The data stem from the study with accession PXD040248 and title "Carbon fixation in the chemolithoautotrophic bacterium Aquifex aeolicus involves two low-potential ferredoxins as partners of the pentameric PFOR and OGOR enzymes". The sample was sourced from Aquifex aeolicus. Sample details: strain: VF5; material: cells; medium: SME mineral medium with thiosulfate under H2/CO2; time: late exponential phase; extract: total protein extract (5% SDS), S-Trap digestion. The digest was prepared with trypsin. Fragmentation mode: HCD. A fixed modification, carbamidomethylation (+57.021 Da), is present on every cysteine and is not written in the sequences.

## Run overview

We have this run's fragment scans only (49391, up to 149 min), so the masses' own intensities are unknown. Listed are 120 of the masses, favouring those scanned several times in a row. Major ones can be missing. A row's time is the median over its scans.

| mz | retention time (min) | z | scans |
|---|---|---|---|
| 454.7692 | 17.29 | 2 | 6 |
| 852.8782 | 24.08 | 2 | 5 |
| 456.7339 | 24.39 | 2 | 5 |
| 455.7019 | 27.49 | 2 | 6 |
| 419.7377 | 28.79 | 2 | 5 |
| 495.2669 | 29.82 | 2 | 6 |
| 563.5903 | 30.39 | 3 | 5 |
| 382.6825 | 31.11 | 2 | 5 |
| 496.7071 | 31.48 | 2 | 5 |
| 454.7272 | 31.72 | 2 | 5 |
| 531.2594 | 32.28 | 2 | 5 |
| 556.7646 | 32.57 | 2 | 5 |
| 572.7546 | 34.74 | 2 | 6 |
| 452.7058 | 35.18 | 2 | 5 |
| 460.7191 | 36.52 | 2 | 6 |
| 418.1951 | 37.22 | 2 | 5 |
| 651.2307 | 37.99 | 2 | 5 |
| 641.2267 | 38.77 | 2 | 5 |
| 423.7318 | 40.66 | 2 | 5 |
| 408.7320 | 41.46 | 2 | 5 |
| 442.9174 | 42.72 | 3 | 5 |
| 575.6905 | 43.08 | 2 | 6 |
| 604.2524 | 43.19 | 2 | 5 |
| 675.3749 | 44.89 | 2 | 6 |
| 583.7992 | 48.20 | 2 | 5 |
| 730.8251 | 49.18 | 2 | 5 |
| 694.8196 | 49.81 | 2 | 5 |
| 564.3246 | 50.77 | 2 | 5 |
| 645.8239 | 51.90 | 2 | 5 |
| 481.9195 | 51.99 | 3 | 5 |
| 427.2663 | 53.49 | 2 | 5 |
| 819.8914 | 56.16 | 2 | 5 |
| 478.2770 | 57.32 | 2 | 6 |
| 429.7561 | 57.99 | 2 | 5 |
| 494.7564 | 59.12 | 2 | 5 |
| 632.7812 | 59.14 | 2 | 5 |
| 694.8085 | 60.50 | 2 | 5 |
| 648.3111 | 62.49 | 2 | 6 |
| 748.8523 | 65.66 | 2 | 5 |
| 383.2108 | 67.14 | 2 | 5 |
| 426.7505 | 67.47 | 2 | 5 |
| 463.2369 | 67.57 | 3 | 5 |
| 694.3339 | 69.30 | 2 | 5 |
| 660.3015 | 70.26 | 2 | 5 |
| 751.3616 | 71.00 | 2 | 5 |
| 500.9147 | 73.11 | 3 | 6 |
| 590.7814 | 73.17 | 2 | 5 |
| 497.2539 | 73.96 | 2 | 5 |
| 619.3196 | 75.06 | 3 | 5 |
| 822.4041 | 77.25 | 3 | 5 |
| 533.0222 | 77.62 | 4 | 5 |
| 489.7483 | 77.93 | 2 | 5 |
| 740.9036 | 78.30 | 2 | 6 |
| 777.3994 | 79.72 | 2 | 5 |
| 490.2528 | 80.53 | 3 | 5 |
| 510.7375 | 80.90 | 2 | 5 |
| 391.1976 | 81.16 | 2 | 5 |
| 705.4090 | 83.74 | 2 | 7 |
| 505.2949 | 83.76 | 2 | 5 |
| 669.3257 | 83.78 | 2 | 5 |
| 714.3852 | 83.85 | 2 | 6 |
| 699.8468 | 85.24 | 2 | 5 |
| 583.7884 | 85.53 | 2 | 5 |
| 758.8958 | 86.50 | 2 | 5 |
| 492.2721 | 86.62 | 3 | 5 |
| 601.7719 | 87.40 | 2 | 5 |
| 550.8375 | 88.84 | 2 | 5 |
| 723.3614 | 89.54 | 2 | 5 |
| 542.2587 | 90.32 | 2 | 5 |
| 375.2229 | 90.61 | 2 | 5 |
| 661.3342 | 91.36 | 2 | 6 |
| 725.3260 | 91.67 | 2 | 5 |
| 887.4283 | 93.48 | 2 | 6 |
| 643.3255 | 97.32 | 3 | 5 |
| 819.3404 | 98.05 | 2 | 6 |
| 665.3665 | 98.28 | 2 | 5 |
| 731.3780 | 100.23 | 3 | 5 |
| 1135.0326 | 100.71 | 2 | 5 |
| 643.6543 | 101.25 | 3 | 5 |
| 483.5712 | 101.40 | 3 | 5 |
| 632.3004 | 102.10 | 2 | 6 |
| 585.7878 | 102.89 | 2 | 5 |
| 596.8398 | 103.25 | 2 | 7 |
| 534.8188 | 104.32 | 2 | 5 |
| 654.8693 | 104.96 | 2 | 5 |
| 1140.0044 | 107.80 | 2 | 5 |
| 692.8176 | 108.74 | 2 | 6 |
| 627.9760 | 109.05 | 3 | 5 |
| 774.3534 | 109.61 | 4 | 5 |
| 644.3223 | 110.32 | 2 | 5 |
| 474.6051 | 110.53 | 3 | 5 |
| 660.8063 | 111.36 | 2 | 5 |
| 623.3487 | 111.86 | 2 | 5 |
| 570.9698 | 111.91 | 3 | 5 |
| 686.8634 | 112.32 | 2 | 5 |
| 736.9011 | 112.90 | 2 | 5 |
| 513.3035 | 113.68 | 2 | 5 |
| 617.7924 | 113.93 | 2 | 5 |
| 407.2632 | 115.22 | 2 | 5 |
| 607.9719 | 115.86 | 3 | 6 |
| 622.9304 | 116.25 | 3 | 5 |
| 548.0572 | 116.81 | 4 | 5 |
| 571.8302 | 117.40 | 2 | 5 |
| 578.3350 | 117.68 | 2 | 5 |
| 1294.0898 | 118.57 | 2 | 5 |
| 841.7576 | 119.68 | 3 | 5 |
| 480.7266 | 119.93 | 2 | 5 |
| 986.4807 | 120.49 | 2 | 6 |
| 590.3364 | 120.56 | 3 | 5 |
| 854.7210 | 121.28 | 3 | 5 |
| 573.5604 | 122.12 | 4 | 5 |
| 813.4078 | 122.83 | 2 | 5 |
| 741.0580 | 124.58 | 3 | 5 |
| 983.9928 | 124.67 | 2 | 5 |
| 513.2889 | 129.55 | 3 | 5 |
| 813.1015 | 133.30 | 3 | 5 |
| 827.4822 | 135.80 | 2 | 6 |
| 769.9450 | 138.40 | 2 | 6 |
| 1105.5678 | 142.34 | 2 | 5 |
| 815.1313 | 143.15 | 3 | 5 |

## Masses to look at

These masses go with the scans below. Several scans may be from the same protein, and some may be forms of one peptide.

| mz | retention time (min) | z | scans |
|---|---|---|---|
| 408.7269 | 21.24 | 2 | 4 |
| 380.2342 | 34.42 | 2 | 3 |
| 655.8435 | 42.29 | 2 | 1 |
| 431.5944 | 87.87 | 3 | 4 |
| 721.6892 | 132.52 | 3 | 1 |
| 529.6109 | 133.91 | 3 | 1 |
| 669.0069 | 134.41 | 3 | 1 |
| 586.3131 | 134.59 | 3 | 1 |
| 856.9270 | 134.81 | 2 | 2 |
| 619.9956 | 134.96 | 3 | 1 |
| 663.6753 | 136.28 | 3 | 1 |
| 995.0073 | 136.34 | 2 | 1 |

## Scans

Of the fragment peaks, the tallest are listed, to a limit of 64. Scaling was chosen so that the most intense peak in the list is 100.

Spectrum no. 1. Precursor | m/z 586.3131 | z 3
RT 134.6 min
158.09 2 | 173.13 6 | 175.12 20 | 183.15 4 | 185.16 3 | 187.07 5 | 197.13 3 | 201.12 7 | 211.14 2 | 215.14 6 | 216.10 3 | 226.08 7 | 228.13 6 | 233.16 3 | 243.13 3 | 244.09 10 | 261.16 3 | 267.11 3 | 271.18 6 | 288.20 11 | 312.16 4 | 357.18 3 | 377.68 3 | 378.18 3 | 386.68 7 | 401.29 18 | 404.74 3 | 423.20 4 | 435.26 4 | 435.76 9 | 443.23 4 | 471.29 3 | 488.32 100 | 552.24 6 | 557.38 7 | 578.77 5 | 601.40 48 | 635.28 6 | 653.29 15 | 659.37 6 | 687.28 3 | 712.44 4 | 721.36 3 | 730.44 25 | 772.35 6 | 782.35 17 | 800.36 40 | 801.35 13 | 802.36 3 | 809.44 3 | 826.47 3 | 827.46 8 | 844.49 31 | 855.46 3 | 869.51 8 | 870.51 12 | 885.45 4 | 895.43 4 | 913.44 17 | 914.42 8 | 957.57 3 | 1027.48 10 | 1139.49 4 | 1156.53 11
Leading candidate: GLDHETFLNELSLLR [confident, 99%]
Protein: DUF505 domain-containing protein (aq_752, O66955)
Peaks accounted for:
158.09 2 y1-NH3 | 173.13 6 int(LS-CO) | 175.12 20 y1 | 183.15 4 ? | 185.16 3 ? | 187.07 5 ? | 197.13 3 ? | 201.12 7 int(LS) | 211.14 2 ? | 215.14 6 int(EL-CO) | 216.10 3 int(NE-CO) | 226.08 7 int(NE-H2O) | 228.13 6 int(LN) | 233.16 3 int(FL-CO) | 243.13 3 int(EL) | 244.09 10 int(NE) | 261.16 3 int(FL) | 267.11 3 int(HE) | 271.18 6 y2-NH3 | 288.20 11 y2 | 312.16 4 ? | 357.18 3 int(LNE) | 377.68 3 ? | 378.18 3 ? | 386.68 7 ? | 401.29 18 y3 | 404.74 3 ? | 423.20 4 b4 | 435.26 4 ? | 435.76 9 ? | 443.23 4 ? | 471.29 3 y4-NH3 | 488.32 100 y4 | 552.24 6 b5 | 557.38 7 ? | 578.77 5 b10++ | 601.40 48 y5 | 635.28 6 b6-H2O | 653.29 15 b6 | 659.37 6 ? | 687.28 3 ? | 712.44 4 ? | 721.36 3 ? | 730.44 25 y6 | 772.35 6 ? | 782.35 17 b7-H2O | 800.36 40 b7 | 801.35 13 ? | 802.36 3 ? | 809.44 3 ? | 826.47 3 y7-H2O | 827.46 8 y7-NH3 | 844.49 31 y7 | 855.46 3 ? | 869.51 8 ? | 870.51 12 ? | 885.45 4 a8 | 895.43 4 b8-H2O | 913.44 17 b8 | 914.42 8 ? | 957.57 3 y8 | 1027.48 10 b9 | 1139.49 4 b10-NH3 | 1156.53 11 b10

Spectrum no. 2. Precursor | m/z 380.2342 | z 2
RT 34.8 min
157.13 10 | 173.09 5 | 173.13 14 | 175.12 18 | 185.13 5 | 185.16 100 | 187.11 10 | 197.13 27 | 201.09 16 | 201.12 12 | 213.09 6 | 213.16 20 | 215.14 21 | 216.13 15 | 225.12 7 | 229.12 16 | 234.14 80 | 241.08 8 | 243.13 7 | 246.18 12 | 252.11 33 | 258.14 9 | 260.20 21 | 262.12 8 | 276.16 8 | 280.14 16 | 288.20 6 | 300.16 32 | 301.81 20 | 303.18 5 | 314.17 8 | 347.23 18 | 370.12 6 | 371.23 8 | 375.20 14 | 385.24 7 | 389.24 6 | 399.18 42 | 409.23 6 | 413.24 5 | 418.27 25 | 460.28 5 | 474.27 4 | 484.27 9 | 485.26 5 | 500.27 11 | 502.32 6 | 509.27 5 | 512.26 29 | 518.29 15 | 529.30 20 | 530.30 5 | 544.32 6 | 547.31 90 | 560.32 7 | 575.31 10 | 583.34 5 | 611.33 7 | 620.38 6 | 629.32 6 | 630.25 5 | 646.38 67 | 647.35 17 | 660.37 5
Leading candidate: IVEAISK [tentative, 50%]; else LVEAISK [tentative, 50%]
Protein: DUF505 domain-containing protein (aq_752, O66955)
Peaks accounted for under the best match:
157.13 10 int(AI-CO) | 173.09 5 int(EA-CO) | 173.13 14 ? | 175.12 18 ? | 185.13 5 int(AI) | 185.16 100 a2 | 187.11 10 ? | 197.13 27 ? | 201.09 16 int(EA) | 201.12 12 y4-NH3++ | 213.09 6 ? | 213.16 20 b2 | 215.14 21 ? | 216.13 15 y2-H2O | 225.12 7 ? | 229.12 16 int(VE) | 234.14 80 y2 | 241.08 8 ? | 243.13 7 ? | 246.18 12 ? | 252.11 33 ? | 258.14 9 ? | 260.20 21 ? | 262.12 8 ? | 276.16 8 ? | 280.14 16 ? | 288.20 6 ? | 300.16 32 int(VEA) | 301.81 20 ? | 303.18 5 ? | 314.17 8 int(EAI) | 347.23 18 y3 | 370.12 6 ? | 371.23 8 parent-H2O++ | 375.20 14 ? | 385.24 7 a4 | 389.24 6 ? | 399.18 42 ? | 409.23 6 ? | 413.24 5 b4 | 418.27 25 y4 | 460.28 5 ? | 474.27 4 ? | 484.27 9 ? | 485.26 5 ? | 500.27 11 ? | 502.32 6 ? | 509.27 5 ? | 512.26 29 ? | 518.29 15 ? | 529.30 20 y5-H2O | 530.30 5 ? | 544.32 6 ? | 547.31 90 y5 | 560.32 7 ? | 575.31 10 ? | 583.34 5 ? | 611.33 7 ? | 620.38 6 ? | 629.32 6 ? | 630.25 5 ? | 646.38 67 y6 | 647.35 17 ? | 660.37 5 ?

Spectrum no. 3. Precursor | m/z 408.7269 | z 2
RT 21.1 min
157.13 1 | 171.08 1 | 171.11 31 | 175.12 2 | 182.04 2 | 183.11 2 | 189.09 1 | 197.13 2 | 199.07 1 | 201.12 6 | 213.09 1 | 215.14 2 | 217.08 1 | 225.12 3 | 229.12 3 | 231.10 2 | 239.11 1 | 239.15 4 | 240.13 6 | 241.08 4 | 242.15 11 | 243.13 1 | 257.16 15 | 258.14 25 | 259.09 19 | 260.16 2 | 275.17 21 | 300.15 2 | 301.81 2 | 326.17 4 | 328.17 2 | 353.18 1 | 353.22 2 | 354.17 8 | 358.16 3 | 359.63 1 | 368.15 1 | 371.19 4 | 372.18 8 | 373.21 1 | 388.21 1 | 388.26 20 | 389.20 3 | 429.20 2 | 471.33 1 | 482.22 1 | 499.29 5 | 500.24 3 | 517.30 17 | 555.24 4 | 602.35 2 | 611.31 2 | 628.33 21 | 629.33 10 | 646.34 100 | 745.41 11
Leading candidate: AVEEIQK [confident, 99%]
Protein: DUF505 domain-containing protein (aq_752, O66955)
Peaks accounted for:
157.13 1 ? | 171.08 1 ? | 171.11 31 b2 | 175.12 2 ? | 182.04 2 ? | 183.11 2 ? | 189.09 1 ? | 197.13 2 ? | 199.07 1 ? | 201.12 6 int(VE-CO) | 213.09 1 ? | 215.14 2 int(EI-CO) | 217.08 1 ? | 225.12 3 int(EI-H2O) | 229.12 3 int(VE) | 231.10 2 int(EE-CO) | 239.11 1 ? | 239.15 4 ? | 240.13 6 ? | 241.08 4 int(EE-H2O) | 242.15 11 int(IQ) | 243.13 1 int(EI) | 257.16 15 y2-H2O | 258.14 25 y2-NH3 | 259.09 19 int(EE) | 260.16 2 ? | 275.17 21 y2 | 300.15 2 b3 | 301.81 2 ? | 326.17 4 ? | 328.17 2 ? | 353.18 1 int(EIQ-H2O) | 353.22 2 ? | 354.17 8 int(EEI-H2O) | 358.16 3 int(VEE) | 359.63 1 ? | 368.15 1 ? | 371.19 4 int(EIQ) | 372.18 8 int(EEI) | 373.21 1 y6++ | 388.21 1 ? | 388.26 20 y3 | 389.20 3 ? | 429.20 2 b4 | 471.33 1 ? | 482.22 1 ? | 499.29 5 y4-H2O | 500.24 3 int(EEIQ) | 517.30 17 y4 | 555.24 4 ? | 602.35 2 ? | 611.31 2 ? | 628.33 21 y5-H2O | 629.33 10 ? | 646.34 100 y5 | 745.41 11 y6

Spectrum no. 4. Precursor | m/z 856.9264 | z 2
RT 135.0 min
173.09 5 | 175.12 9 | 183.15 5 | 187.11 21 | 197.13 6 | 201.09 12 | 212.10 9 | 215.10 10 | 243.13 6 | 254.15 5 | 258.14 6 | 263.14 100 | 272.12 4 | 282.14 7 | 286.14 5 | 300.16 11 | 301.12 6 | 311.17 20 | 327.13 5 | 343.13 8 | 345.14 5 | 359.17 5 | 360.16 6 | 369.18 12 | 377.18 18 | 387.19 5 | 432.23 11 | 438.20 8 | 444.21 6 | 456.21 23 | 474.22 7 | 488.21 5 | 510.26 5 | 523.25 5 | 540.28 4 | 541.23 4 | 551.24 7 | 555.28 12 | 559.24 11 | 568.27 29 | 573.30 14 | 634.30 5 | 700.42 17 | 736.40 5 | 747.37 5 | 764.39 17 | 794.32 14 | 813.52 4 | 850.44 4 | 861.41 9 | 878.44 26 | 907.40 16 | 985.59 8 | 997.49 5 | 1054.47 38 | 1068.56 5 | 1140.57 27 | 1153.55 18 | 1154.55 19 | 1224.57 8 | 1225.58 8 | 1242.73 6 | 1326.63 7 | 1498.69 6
Leading candidate: EAVSSVPEGLGNPVNPF [confident, 99%]
Protein: DUF505 domain-containing protein (aq_752, O66955)
Peaks accounted for:
173.09 5 a2 | 175.12 9 ? | 183.15 5 ? | 187.11 21 ? | 197.13 6 ? | 201.09 12 b2 | 212.10 9 ? | 215.10 10 ? | 243.13 6 ? | 254.15 5 ? | 258.14 6 int(AVS) | 263.14 100 y2 | 272.12 4 ? | 282.14 7 b3-H2O | 286.14 5 ? | 300.16 11 b3 | 301.12 6 ? | 311.17 20 int(NPV) | 327.13 5 ? | 343.13 8 ? | 345.14 5 ? | 359.17 5 y3-H2O | 360.16 6 y3-NH3 | 369.18 12 b4-H2O | 377.18 18 y3 | 387.19 5 b4 | 432.23 11 ? | 438.20 8 ? | 444.21 6 ? | 456.21 23 b5-H2O | 474.22 7 b5 | 488.21 5 ? | 510.26 5 ? | 523.25 5 ? | 540.28 4 ? | 541.23 4 ? | 551.24 7 ? | 555.28 12 b6-H2O | 559.24 11 ? | 568.27 29 int(PEGLGN) | 573.30 14 b6 | 634.30 5 ? | 700.42 17 ? | 736.40 5 ? | 747.37 5 ? | 764.39 17 ? | 794.32 14 ? | 813.52 4 ? | 850.44 4 ? | 861.41 9 ? | 878.44 26 ? | 907.40 16 ? | 985.59 8 ? | 997.49 5 ? | 1054.47 38 ? | 1068.56 5 ? | 1140.57 27 b12 | 1153.55 18 ? | 1154.55 19 ? | 1224.57 8 ? | 1225.58 8 ? | 1242.73 6 ? | 1326.63 7 ? | 1498.69 6 ?

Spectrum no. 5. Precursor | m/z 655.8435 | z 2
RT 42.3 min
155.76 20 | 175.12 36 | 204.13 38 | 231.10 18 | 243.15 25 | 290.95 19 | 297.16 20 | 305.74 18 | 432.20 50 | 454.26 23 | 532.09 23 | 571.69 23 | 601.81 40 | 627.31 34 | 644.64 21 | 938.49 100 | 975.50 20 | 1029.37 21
Leading candidate: unknown

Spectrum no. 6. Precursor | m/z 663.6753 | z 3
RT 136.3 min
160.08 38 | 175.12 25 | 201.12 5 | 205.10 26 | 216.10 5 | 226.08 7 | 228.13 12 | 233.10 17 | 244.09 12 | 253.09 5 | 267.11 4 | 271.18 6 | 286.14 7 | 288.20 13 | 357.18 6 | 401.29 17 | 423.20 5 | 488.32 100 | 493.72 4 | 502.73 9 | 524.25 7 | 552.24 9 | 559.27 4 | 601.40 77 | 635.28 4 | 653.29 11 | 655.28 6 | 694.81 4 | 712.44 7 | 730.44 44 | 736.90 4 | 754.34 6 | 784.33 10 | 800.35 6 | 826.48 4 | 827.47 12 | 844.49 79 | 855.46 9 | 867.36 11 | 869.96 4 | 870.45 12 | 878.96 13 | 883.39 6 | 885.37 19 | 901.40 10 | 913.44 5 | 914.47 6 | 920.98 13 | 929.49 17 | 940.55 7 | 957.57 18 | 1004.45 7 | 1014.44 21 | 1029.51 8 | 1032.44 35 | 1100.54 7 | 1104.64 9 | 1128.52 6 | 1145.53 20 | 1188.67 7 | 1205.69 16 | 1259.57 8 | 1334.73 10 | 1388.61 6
Relative to scan 1, this peptide measures about 232.09 Da heavier. The peaks in common include that scan's y1, y2, y3, y4, y5, y6, y7 and y8. Moved by the same mass: that scan's b4 to 655.28 (b6 here), b5 to 784.33 (b7 here), b6 to 885.37 (b8 here), b7 to 1032.44 (b9 here), b8 to 1145.53 (b10 here).
Leading candidate: MTGLDHETFLNELSLLR [confident, 99%]
Protein: DUF505 domain-containing protein (aq_752, O66955)
Peaks accounted for:
160.08 38 ? | 175.12 25 y1 | 201.12 5 int(LS) | 205.10 26 a2 | 216.10 5 int(NE-CO) | 226.08 7 int(NE-H2O) | 228.13 12 int(LN) | 233.10 17 b2 | 244.09 12 int(NE) | 253.09 5 int(DH) | 267.11 4 int(HE) | 271.18 6 y2-NH3 | 286.14 7 int(GLD) | 288.20 13 y2 | 357.18 6 int(LNE) | 401.29 17 y3 | 423.20 5 int(GLDH) | 488.32 100 y4 | 493.72 4 ? | 502.73 9 ? | 524.25 7 ? | 552.24 9 ? | 559.27 4 ? | 601.40 77 y5 | 635.28 4 ? | 653.29 11 ? | 655.28 6 b6 | 694.81 4 b12++ | 712.44 7 y6-H2O | 730.44 44 y6 | 736.90 4 ? | 754.34 6 ? | 784.33 10 b7 | 800.35 6 ? | 826.48 4 y7-H2O | 827.47 12 y7-NH3 | 844.49 79 y7 | 855.46 9 ? | 867.36 11 b8-H2O | 869.96 4 y15-H2O++ | 870.45 12 y15-NH3++ | 878.96 13 y15++ | 883.39 6 ? | 885.37 19 b8 | 901.40 10 ? | 913.44 5 ? | 914.47 6 ? | 920.98 13 y16-NH3++ | 929.49 17 y16++ | 940.55 7 y8-NH3 | 957.57 18 y8 | 1004.45 7 a9 | 1014.44 21 b9-H2O | 1029.51 8 ? | 1032.44 35 b9 | 1100.54 7 ? | 1104.64 9 y9 | 1128.52 6 ? | 1145.53 20 b10 | 1188.67 7 y10-NH3 | 1205.69 16 y10 | 1259.57 8 b11 | 1334.73 10 y11 | 1388.61 6 b12

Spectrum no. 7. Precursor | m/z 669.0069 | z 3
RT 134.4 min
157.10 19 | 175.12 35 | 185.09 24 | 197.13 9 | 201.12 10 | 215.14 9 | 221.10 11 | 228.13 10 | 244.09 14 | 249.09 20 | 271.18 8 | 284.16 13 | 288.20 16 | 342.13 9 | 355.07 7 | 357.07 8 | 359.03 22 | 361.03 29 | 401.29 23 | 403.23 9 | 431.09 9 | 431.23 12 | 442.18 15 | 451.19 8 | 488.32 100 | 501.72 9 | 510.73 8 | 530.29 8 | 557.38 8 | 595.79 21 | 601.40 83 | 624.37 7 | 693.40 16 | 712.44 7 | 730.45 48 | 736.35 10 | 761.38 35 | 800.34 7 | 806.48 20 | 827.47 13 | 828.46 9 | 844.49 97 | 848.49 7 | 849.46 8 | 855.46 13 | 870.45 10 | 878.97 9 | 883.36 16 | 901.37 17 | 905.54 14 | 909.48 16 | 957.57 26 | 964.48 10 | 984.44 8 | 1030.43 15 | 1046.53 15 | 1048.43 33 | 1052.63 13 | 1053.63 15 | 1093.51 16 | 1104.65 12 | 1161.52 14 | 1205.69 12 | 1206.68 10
Against scan 6, the neutral mass is about 15.99 Da heavier. Shared peaks include that scan's y4, y5, y6, y7, y8, y9, y10 and y15++. Shifted by that mass: that scan's b2 to 249.09, b8 to 901.37, b9 to 1048.43, b10 to 1161.52.
Leading candidate: M[+15.9949]TGLDHETFLNELSLLR [confident, 99%]
Protein: DUF505 domain-containing protein (aq_752, O66955)
Peaks accounted for:
157.10 19 ? | 175.12 35 y1 | 185.09 24 b2-CH4SO | 197.13 9 ? | 201.12 10 int(LS) | 215.14 9 ? | 221.10 11 a2 | 228.13 10 int(LN) | 244.09 14 int(NE) | 249.09 20 b2 | 271.18 8 y2-NH3 | 284.16 13 ? | 288.20 16 y2 | 342.13 9 ? | 355.07 7 ? | 357.07 8 ? | 359.03 22 ? | 361.03 29 ? | 401.29 23 y3 | 403.23 9 ? | 431.09 9 ? | 431.23 12 ? | 442.18 15 b8-H2O++ | 451.19 8 b8++ | 488.32 100 y4 | 501.72 9 ? | 510.73 8 ? | 530.29 8 ? | 557.38 8 ? | 595.79 21 ? | 601.40 83 y5 | 624.37 7 ? | 693.40 16 ? | 712.44 7 y6-H2O | 730.45 48 y6 | 736.35 10 ? | 761.38 35 ? | 800.34 7 ? | 806.48 20 ? | 827.47 13 y7-NH3 | 828.46 9 ? | 844.49 97 y7 | 848.49 7 ? | 849.46 8 ? | 855.46 13 ? | 870.45 10 y15-NH3++ | 878.97 9 y15++ | 883.36 16 b8-H2O | 901.37 17 b8 | 905.54 14 ? | 909.48 16 ? | 957.57 26 y8 | 964.48 10 ? | 984.44 8 b9-CH4SO | 1030.43 15 b9-H2O | 1046.53 15 ? | 1048.43 33 b9 | 1052.63 13 ? | 1053.63 15 ? | 1093.51 16 ? | 1104.65 12 y9 | 1161.52 14 b10 | 1205.69 12 y10 | 1206.68 10 ?

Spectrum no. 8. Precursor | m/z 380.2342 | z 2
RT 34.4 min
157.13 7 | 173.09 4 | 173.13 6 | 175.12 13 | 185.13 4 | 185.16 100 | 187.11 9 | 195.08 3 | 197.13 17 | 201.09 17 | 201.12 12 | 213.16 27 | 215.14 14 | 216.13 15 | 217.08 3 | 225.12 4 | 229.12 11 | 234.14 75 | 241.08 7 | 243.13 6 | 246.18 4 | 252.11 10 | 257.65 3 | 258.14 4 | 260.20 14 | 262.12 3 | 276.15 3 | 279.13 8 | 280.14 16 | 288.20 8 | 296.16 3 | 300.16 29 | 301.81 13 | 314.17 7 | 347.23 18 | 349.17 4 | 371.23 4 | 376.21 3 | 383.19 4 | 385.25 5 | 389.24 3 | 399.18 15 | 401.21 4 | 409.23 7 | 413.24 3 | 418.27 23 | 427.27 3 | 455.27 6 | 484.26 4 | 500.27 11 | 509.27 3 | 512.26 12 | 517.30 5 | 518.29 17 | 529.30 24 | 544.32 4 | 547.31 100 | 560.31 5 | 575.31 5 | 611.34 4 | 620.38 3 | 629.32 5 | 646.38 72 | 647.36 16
Leading candidate: IVEAISK [tentative, 50%]; else LVEAISK [tentative, 50%]
Protein: DUF505 domain-containing protein (aq_752, O66955)
Peaks accounted for under the best match:
157.13 7 int(AI-CO) | 173.09 4 int(EA-CO) | 173.13 6 ? | 175.12 13 ? | 185.13 4 int(AI) | 185.16 100 a2 | 187.11 9 ? | 195.08 3 ? | 197.13 17 ? | 201.09 17 int(EA) | 201.12 12 y4-NH3++ | 213.16 27 b2 | 215.14 14 ? | 216.13 15 y2-H2O | 217.08 3 ? | 225.12 4 ? | 229.12 11 int(VE) | 234.14 75 y2 | 241.08 7 ? | 243.13 6 ? | 246.18 4 ? | 252.11 10 ? | 257.65 3 ? | 258.14 4 ? | 260.20 14 ? | 262.12 3 ? | 276.15 3 ? | 279.13 8 ? | 280.14 16 ? | 288.20 8 ? | 296.16 3 int(EAI-H2O) | 300.16 29 int(VEA) | 301.81 13 ? | 314.17 7 int(EAI) | 347.23 18 y3 | 349.17 4 ? | 371.23 4 parent-H2O++ | 376.21 3 ? | 383.19 4 ? | 385.25 5 a4 | 389.24 3 ? | 399.18 15 ? | 401.21 4 int(EAIS) | 409.23 7 ? | 413.24 3 b4 | 418.27 23 y4 | 427.27 3 ? | 455.27 6 ? | 484.26 4 ? | 500.27 11 ? | 509.27 3 ? | 512.26 12 ? | 517.30 5 ? | 518.29 17 ? | 529.30 24 y5-H2O | 544.32 4 ? | 547.31 100 y5 | 560.31 5 ? | 575.31 5 ? | 611.34 4 ? | 620.38 3 ? | 629.32 5 ? | 646.38 72 y6 | 647.36 16 ?

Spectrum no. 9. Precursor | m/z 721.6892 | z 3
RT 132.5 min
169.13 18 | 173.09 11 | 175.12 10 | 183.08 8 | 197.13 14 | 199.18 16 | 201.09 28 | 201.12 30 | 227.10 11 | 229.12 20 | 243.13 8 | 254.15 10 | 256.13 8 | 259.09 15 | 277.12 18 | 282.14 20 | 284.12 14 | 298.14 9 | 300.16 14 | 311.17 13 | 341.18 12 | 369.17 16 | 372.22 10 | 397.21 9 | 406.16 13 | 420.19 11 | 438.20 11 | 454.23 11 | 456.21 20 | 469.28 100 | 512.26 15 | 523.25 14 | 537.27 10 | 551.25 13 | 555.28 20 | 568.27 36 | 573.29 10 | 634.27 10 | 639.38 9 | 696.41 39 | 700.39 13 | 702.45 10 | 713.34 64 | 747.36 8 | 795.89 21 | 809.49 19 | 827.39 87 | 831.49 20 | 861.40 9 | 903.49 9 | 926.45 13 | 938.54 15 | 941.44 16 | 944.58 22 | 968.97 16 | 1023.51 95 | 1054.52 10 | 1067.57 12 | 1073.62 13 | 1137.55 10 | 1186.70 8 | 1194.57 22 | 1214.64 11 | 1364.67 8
Relative to scan 4, this peptide measures about 450.21 Da heavier. The peaks in common include that scan's b2, b3 and b6. Shifted by that mass: scan 4's y2 to 713.34 (y5 here), y3 to 827.39 (y6 here).
Leading candidate: EAVSSVPEGLGNPVNPFMYR [confident, 99%]
Protein: DUF505 domain-containing protein (aq_752, O66955)
Peaks accounted for:
169.13 18 int(VP-CO) | 173.09 11 a2 | 175.12 10 y1 | 183.08 8 b2-H2O | 197.13 14 int(VP) | 199.18 16 ? | 201.09 28 b2 | 201.12 30 ? | 227.10 11 int(PE) | 229.12 20 ? | 243.13 8 ? | 254.15 10 ? | 256.13 8 ? | 259.09 15 ? | 277.12 18 ? | 282.14 20 b3-H2O | 284.12 14 int(PEG) | 298.14 9 ? | 300.16 14 b3 | 311.17 13 int(NPV) | 341.18 12 ? | 369.17 16 b4-H2O | 372.22 10 ? | 397.21 9 ? | 406.16 13 ? | 420.19 11 ? | 438.20 11 ? | 454.23 11 int(PEGLG) | 456.21 20 b5-H2O | 469.28 100 ? | 512.26 15 y8++ | 523.25 14 ? | 537.27 10 ? | 551.25 13 ? | 555.28 20 b6-H2O | 568.27 36 int(PEGLGN) | 573.29 10 b6 | 634.27 10 ? | 639.38 9 ? | 696.41 39 ? | 700.39 13 ? | 702.45 10 ? | 713.34 64 y5 | 747.36 8 y13++ | 795.89 21 y14++ | 809.49 19 ? | 827.39 87 y6 | 831.49 20 ? | 861.40 9 ? | 903.49 9 ? | 926.45 13 y7 | 938.54 15 ? | 941.44 16 ? | 944.58 22 ? | 968.97 16 ? | 1023.51 95 y8 | 1054.52 10 ? | 1067.57 12 ? | 1073.62 13 ? | 1137.55 10 y9 | 1186.70 8 ? | 1194.57 22 y10 | 1214.64 11 ? | 1364.67 8 y12
Further peaks fit a co-eluting peptide: DIFEELGGLPPQK, 2+, precursor 721.88. Ions: b2 229.12, y3 372.22, y4 469.28, b5 634.27, y6 639.38, y7 696.41, y8 809.49, b8 861.40, y10 1067.57, y11 1214.64

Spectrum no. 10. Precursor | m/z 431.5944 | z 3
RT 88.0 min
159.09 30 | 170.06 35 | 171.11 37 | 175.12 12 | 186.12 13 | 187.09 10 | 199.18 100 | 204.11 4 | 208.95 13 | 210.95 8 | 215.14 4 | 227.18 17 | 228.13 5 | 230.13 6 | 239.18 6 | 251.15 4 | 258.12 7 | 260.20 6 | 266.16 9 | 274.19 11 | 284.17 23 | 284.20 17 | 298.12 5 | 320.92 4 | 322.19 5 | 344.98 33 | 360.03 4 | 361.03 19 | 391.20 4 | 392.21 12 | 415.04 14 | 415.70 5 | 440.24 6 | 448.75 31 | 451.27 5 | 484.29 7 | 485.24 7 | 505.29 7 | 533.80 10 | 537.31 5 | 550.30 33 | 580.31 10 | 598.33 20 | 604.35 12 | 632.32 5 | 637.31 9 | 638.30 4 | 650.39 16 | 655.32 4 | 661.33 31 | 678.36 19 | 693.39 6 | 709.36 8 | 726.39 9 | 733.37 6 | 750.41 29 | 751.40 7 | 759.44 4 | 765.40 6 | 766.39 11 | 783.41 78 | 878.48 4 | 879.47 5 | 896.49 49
Leading candidate: LIGILGQNSLHK [confident, 99%]
Protein: DUF505 domain-containing protein (aq_752, O66955)
Peaks accounted for:
159.09 30 ? | 170.06 35 ? | 171.11 37 int(IG) | 175.12 12 ? | 186.12 13 ? | 187.09 10 ? | 199.18 100 a2 | 204.11 4 ? | 208.95 13 ? | 210.95 8 ? | 215.14 4 ? | 227.18 17 b2 | 228.13 5 ? | 230.13 6 ? | 239.18 6 ? | 251.15 4 int(LH) | 258.12 7 ? | 260.20 6 ? | 266.16 9 y2-H2O | 274.19 11 ? | 284.17 23 y2 | 284.20 17 b3 | 298.12 5 ? | 320.92 4 ? | 322.19 5 ? | 344.98 33 ? | 360.03 4 ? | 361.03 19 ? | 391.20 4 ? | 392.21 12 y7++ | 415.04 14 ? | 415.70 5 ? | 440.24 6 y8-NH3++ | 448.75 31 y8++ | 451.27 5 ? | 484.29 7 y4 | 485.24 7 ? | 505.29 7 y9++ | 533.80 10 y10++ | 537.31 5 ? | 550.30 33 ? | 580.31 10 ? | 598.33 20 y5 | 604.35 12 ? | 632.32 5 ? | 637.31 9 ? | 638.30 4 ? | 650.39 16 ? | 655.32 4 ? | 661.33 31 ? | 678.36 19 ? | 693.39 6 ? | 709.36 8 y6-NH3 | 726.39 9 y6 | 733.37 6 ? | 750.41 29 ? | 751.40 7 ? | 759.44 4 ? | 765.40 6 y7-H2O | 766.39 11 y7-NH3 | 783.41 78 y7 | 878.48 4 y8-H2O | 879.47 5 y8-NH3 | 896.49 49 y8

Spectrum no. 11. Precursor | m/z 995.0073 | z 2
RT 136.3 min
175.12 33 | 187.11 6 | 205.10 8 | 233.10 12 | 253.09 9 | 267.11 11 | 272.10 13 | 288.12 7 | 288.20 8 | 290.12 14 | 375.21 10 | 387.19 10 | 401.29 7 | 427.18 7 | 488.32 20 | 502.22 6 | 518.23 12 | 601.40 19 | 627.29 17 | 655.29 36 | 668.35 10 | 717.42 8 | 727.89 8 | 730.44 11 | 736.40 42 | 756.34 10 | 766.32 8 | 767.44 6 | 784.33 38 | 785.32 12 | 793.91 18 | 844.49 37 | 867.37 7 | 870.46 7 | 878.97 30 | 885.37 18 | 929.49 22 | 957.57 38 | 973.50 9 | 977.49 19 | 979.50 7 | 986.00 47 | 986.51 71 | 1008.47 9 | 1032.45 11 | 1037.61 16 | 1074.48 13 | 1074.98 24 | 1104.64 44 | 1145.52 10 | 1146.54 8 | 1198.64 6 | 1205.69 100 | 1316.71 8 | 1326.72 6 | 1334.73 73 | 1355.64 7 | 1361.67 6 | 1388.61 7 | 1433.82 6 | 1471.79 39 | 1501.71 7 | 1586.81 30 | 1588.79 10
Same neutral mass as scan 6, at another charge and at about the same time. Shared peaks include that scan's y6, y7, y8, y9, y10, y11, y15++ and y16++.
Leading candidate: MTGLDHETFLNELSLLR [confident, 99%]
Protein: DUF505 domain-containing protein (aq_752, O66955)
Peaks accounted for:
175.12 33 y1 | 187.11 6 ? | 205.10 8 a2 | 233.10 12 b2 | 253.09 9 int(DH) | 267.11 11 int(HE) | 272.10 13 b3-H2O | 288.12 7 ? | 288.20 8 y2 | 290.12 14 b3 | 375.21 10 int(FLN) | 387.19 10 int(TGLD) | 401.29 7 y3 | 427.18 7 ? | 488.32 20 y4 | 502.22 6 ? | 518.23 12 b5 | 601.40 19 y5 | 627.29 17 a6 | 655.29 36 b6 | 668.35 10 ? | 717.42 8 ? | 727.89 8 ? | 730.44 11 y6 | 736.40 42 y12++ | 756.34 10 a7 | 766.32 8 b7-H2O | 767.44 6 ? | 784.33 38 b7 | 785.32 12 ? | 793.91 18 y13++ | 844.49 37 y7 | 867.37 7 b8-H2O | 870.46 7 y15-NH3++ | 878.97 30 y15++ | 885.37 18 b8 | 929.49 22 y16++ | 957.57 38 y8 | 973.50 9 ? | 977.49 19 ? | 979.50 7 ? | 986.00 47 parent-H2O++ | 986.51 71 parent-H2O++ isotope | 1008.47 9 ? | 1032.45 11 b9 | 1037.61 16 ? | 1074.48 13 ? | 1074.98 24 ? | 1104.64 44 y9 | 1145.52 10 ? | 1146.54 8 ? | 1198.64 6 ? | 1205.69 100 y10 | 1316.71 8 y11-H2O | 1326.72 6 ? | 1334.73 73 y11 | 1355.64 7 ? | 1361.67 6 ? | 1388.61 7 b12 | 1433.82 6 ? | 1471.79 39 y12 | 1501.71 7 b13 | 1586.81 30 y13 | 1588.79 10 ?

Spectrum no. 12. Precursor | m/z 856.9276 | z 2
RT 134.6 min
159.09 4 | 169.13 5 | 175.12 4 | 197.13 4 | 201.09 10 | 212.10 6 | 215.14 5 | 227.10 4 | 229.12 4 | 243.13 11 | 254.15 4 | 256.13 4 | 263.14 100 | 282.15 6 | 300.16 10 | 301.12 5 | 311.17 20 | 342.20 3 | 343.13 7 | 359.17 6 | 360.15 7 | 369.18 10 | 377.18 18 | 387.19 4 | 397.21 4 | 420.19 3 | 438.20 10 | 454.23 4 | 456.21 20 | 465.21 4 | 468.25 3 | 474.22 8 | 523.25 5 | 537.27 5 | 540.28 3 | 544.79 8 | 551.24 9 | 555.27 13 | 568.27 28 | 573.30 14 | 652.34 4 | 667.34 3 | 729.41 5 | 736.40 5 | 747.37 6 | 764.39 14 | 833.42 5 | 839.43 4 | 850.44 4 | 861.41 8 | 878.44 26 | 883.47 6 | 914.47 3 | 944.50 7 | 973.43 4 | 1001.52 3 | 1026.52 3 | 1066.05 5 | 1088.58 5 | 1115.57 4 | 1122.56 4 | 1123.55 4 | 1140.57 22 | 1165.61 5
The same precursor as scan 4 and at about the same time. The peaks in common include that scan's b2, b3, b4, b5, y2 and y3.
Leading candidate: EAVSSVPEGLGNPVNPF [confident, 99%]
Protein: DUF505 domain-containing protein (aq_752, O66955)
Peaks accounted for:
159.09 4 ? | 169.13 5 int(VP-CO) | 175.12 4 ? | 197.13 4 int(VP) | 201.09 10 b2 | 212.10 6 int(NP) | 215.14 5 ? | 227.10 4 int(PE) | 229.12 4 ? | 243.13 11 ? | 254.15 4 ? | 256.13 4 ? | 263.14 100 y2 | 282.15 6 b3-H2O | 300.16 10 b3 | 301.12 5 ? | 311.17 20 int(NPV) | 342.20 3 ? | 343.13 7 ? | 359.17 6 y3-H2O | 360.15 7 y3-NH3 | 369.18 10 b4-H2O | 377.18 18 y3 | 387.19 4 b4 | 397.21 4 int(PEGL) | 420.19 3 ? | 438.20 10 ? | 454.23 4 int(PEGLG) | 456.21 20 b5-H2O | 465.21 4 ? | 468.25 3 ? | 474.22 8 b5 | 523.25 5 ? | 537.27 5 ? | 540.28 3 ? | 544.79 8 ? | 551.24 9 ? | 555.27 13 b6-H2O | 568.27 28 int(PEGLGN) | 573.30 14 y5 | 652.34 4 ? | 667.34 3 ? | 729.41 5 ? | 736.40 5 ? | 747.37 6 ? | 764.39 14 ? | 833.42 5 ? | 839.43 4 ? | 850.44 4 ? | 861.41 8 ? | 878.44 26 ? | 883.47 6 ? | 914.47 3 y9 | 944.50 7 ? | 973.43 4 ? | 1001.52 3 ? | 1026.52 3 b11 | 1066.05 5 ? | 1088.58 5 ? | 1115.57 4 ? | 1122.56 4 ? | 1123.55 4 ? | 1140.57 22 ? | 1165.61 5 ?

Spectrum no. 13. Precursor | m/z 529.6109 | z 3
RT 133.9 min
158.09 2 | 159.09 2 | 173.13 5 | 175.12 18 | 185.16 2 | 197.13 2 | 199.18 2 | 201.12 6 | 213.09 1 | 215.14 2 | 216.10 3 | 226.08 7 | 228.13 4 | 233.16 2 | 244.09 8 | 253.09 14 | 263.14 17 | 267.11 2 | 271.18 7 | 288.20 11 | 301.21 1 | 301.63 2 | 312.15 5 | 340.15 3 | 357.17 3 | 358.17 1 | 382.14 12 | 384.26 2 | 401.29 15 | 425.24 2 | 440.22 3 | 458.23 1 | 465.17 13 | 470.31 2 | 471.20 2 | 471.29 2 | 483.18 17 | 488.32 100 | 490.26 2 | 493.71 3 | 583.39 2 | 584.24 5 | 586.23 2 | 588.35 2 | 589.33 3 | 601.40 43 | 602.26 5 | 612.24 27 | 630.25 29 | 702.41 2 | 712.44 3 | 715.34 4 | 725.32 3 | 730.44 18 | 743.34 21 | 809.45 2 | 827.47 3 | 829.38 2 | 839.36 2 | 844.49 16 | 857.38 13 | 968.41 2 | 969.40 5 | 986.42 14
Against scan 1, this peptide measures about 170.11 Da lighter. Shared peaks include that scan's y1, y2, y3, y4, y5, y6 and y7. Shifted by that mass: that scan's b4 to 253.09 (b2 here), b5 to 382.14 (b3 here), b6 to 483.18 (b4 here), b7 to 630.25 (b5 here), b8 to 743.34 (b6 here).
Leading candidate: DHETFLNELSLLR [confident, 99%]
Protein: DUF505 domain-containing protein (aq_752, O66955)
Peaks accounted for:
158.09 2 y1-NH3 | 159.09 2 ? | 173.13 5 int(LS-CO) | 175.12 18 y1 | 185.16 2 ? | 197.13 2 ? | 199.18 2 ? | 201.12 6 int(LS) | 213.09 1 ? | 215.14 2 ? | 216.10 3 int(NE-CO) | 226.08 7 int(NE-H2O) | 228.13 4 int(LN) | 233.16 2 ? | 244.09 8 int(NE) | 253.09 14 b2 | 263.14 17 ? | 267.11 2 int(HE) | 271.18 7 y2-NH3 | 288.20 11 y2 | 301.21 1 y5++ | 301.63 2 ? | 312.15 5 ? | 340.15 3 ? | 357.17 3 int(LNE) | 358.17 1 ? | 382.14 12 b3 | 384.26 2 y3-NH3 | 401.29 15 y3 | 425.24 2 ? | 440.22 3 ? | 458.23 1 ? | 465.17 13 b4-H2O | 470.31 2 y4-H2O | 471.20 2 ? | 471.29 2 y4-NH3 | 483.18 17 b4 | 488.32 100 y4 | 490.26 2 ? | 493.71 3 b8++ | 583.39 2 y5-H2O | 584.24 5 ? | 586.23 2 ? | 588.35 2 ? | 589.33 3 ? | 601.40 43 y5 | 602.26 5 a5 | 612.24 27 b5-H2O | 630.25 29 b5 | 702.41 2 ? | 712.44 3 y6-H2O | 715.34 4 a6 | 725.32 3 b6-H2O | 730.44 18 y6 | 743.34 21 b6 | 809.45 2 ? | 827.47 3 ? | 829.38 2 a7 | 839.36 2 b7-H2O | 844.49 16 y7 | 857.38 13 b7 | 968.41 2 b8-H2O | 969.40 5 b8-NH3 | 986.42 14 b8

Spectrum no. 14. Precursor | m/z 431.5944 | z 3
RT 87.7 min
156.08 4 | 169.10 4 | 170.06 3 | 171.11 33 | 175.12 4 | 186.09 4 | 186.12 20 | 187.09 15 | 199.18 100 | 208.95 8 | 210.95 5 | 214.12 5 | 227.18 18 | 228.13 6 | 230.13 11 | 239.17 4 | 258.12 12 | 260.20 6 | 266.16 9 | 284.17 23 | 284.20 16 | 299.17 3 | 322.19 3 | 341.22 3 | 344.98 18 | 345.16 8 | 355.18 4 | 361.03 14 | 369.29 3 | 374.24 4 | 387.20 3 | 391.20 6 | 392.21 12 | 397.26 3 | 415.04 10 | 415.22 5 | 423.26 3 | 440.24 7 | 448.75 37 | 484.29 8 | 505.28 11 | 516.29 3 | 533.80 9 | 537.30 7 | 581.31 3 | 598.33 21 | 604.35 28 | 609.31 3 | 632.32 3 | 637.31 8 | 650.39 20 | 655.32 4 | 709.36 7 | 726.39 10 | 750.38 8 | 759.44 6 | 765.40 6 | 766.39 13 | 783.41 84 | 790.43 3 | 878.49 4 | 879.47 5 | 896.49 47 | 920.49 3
The same precursor as scan 10 and at about the same time. The peaks in common include scan 10's y4, y5, y6, y7, y7++, y8, y8++ and y10++.
Leading candidate: LIGILGQNSLHK [confident, 99%]
Protein: DUF505 domain-containing protein (aq_752, O66955)
Peaks accounted for:
156.08 4 ? | 169.10 4 ? | 170.06 3 ? | 171.11 33 int(IG) | 175.12 4 ? | 186.09 4 int(GQ) | 186.12 20 ? | 187.09 15 ? | 199.18 100 a2 | 208.95 8 ? | 210.95 5 ? | 214.12 5 ? | 227.18 18 b2 | 228.13 6 ? | 230.13 11 ? | 239.17 4 ? | 258.12 12 ? | 260.20 6 ? | 266.16 9 y2-H2O | 284.17 23 y2 | 284.20 16 b3 | 299.17 3 int(LGQ) | 322.19 3 ? | 341.22 3 int(GILG) | 344.98 18 ? | 345.16 8 ? | 355.18 4 y6-NH3++ | 361.03 14 ? | 369.29 3 ? | 374.24 4 ? | 387.20 3 ? | 391.20 6 ? | 392.21 12 y7++ | 397.26 3 y3 | 415.04 10 ? | 415.22 5 ? | 423.26 3 ? | 440.24 7 y8-NH3++ | 448.75 37 y8++ | 484.29 8 y4 | 505.28 11 ? | 516.29 3 ? | 533.80 9 y10++ | 537.30 7 ? | 581.31 3 ? | 598.33 21 y5 | 604.35 28 ? | 609.31 3 ? | 632.32 3 ? | 637.31 8 ? | 650.39 20 ? | 655.32 4 ? | 709.36 7 y6-NH3 | 726.39 10 y6 | 750.38 8 ? | 759.44 6 ? | 765.40 6 y7-H2O | 766.39 13 y7-NH3 | 783.41 84 y7 | 790.43 3 ? | 878.49 4 y8-H2O | 879.47 5 y8-NH3 | 896.49 47 y8 | 920.49 3 ?

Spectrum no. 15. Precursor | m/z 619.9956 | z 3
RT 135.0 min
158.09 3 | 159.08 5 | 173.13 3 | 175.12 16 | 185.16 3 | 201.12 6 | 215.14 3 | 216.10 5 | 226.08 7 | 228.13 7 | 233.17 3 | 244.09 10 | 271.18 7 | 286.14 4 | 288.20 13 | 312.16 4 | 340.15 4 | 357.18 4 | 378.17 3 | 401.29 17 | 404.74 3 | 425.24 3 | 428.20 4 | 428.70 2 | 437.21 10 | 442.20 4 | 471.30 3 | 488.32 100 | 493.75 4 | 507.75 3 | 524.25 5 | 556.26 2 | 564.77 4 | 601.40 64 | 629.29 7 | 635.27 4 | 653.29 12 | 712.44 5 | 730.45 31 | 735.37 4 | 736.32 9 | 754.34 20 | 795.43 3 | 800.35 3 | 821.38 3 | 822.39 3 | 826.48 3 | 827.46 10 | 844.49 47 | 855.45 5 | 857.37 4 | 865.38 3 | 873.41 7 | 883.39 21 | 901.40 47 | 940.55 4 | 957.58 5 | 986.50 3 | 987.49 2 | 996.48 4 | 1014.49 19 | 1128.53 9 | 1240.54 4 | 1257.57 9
Relative to scan 1, this peptide measures about 101.05 Da heavier. Shared peaks include that scan's y1, y2, y3, y4, y5, y6, y7 and y8. Shifted by that mass: that scan's b4 to 524.25 (b5 here), b5 to 653.29 (b6 here), b6 to 754.34 (b7 here), b7 to 901.40 (b8 here), b8 to 1014.49 (b9 here).
Leading candidate: TGLDHETFLNELSLLR [confident, 99%]
Protein: DUF505 domain-containing protein (aq_752, O66955)
Peaks accounted for:
158.09 3 y1-NH3 | 159.08 5 b2 | 173.13 3 int(LS-CO) | 175.12 16 y1 | 185.16 3 ? | 201.12 6 int(LS) | 215.14 3 ? | 216.10 5 int(NE-CO) | 226.08 7 int(NE-H2O) | 228.13 7 int(LN) | 233.17 3 ? | 244.09 10 int(NE) | 271.18 7 y2-NH3 | 286.14 4 int(GLD) | 288.20 13 y2 | 312.16 4 ? | 340.15 4 ? | 357.18 4 int(LNE) | 378.17 3 ? | 401.29 17 y3 | 404.74 3 ? | 425.24 3 ? | 428.20 4 ? | 428.70 2 ? | 437.21 10 ? | 442.20 4 b8-H2O++ | 471.30 3 y4-NH3 | 488.32 100 y4 | 493.75 4 ? | 507.75 3 b9++ | 524.25 5 b5 | 556.26 2 b10-NH3++ | 564.77 4 b10++ | 601.40 64 y5 | 629.29 7 b11++ | 635.27 4 b6-H2O | 653.29 12 b6 | 712.44 5 y6-H2O | 730.45 31 y6 | 735.37 4 ? | 736.32 9 b7-H2O | 754.34 20 b7 | 795.43 3 ? | 800.35 3 ? | 821.38 3 ? | 822.39 3 ? | 826.48 3 y7-H2O | 827.46 10 y7-NH3 | 844.49 47 y7 | 855.45 5 ? | 857.37 4 ? | 865.38 3 ? | 873.41 7 a8 | 883.39 21 b8-H2O | 901.40 47 b8 | 940.55 4 y8-NH3 | 957.58 5 y8 | 986.50 3 a9 | 987.49 2 ? | 996.48 4 b9-H2O | 1014.49 19 b9 | 1128.53 9 b10 | 1240.54 4 b11-NH3 | 1257.57 9 b11

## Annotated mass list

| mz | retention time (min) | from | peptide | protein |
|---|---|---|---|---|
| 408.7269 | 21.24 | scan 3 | AVEEIQK | DUF505 domain-containing protein (O66955) |
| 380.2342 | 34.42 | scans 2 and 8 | IVEAISK (I or L uncertain) | DUF505 domain-containing protein (O66955) |
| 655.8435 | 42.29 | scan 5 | unknown | - |
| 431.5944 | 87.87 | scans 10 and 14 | LIGILGQNSLHK | DUF505 domain-containing protein (O66955) |
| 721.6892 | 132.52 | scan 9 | EAVSSVPEGLGNPVNPFMYR | DUF505 domain-containing protein (O66955) |
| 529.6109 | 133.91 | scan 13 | DHETFLNELSLLR | DUF505 domain-containing protein (O66955) |
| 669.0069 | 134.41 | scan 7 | M[+15.9949]TGLDHETFLNELSLLR | DUF505 domain-containing protein (O66955) |
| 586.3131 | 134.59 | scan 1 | GLDHETFLNELSLLR | DUF505 domain-containing protein (O66955) |
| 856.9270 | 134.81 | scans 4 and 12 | EAVSSVPEGLGNPVNPF | DUF505 domain-containing protein (O66955) |
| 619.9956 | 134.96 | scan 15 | TGLDHETFLNELSLLR | DUF505 domain-containing protein (O66955) |
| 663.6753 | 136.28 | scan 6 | MTGLDHETFLNELSLLR | DUF505 domain-containing protein (O66955) |
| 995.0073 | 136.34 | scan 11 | MTGLDHETFLNELSLLR | DUF505 domain-containing protein (O66955) |

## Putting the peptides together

- Scans 1, 2, 3, 4, 6, 7, 8, 9, 10, 11, 12, 13, 14 and 15: 9 peptides of DUF505 domain-containing protein (aq_752, O66955). These scans cover residues 558-584, 608-636 and 644-650 of its 656 residues.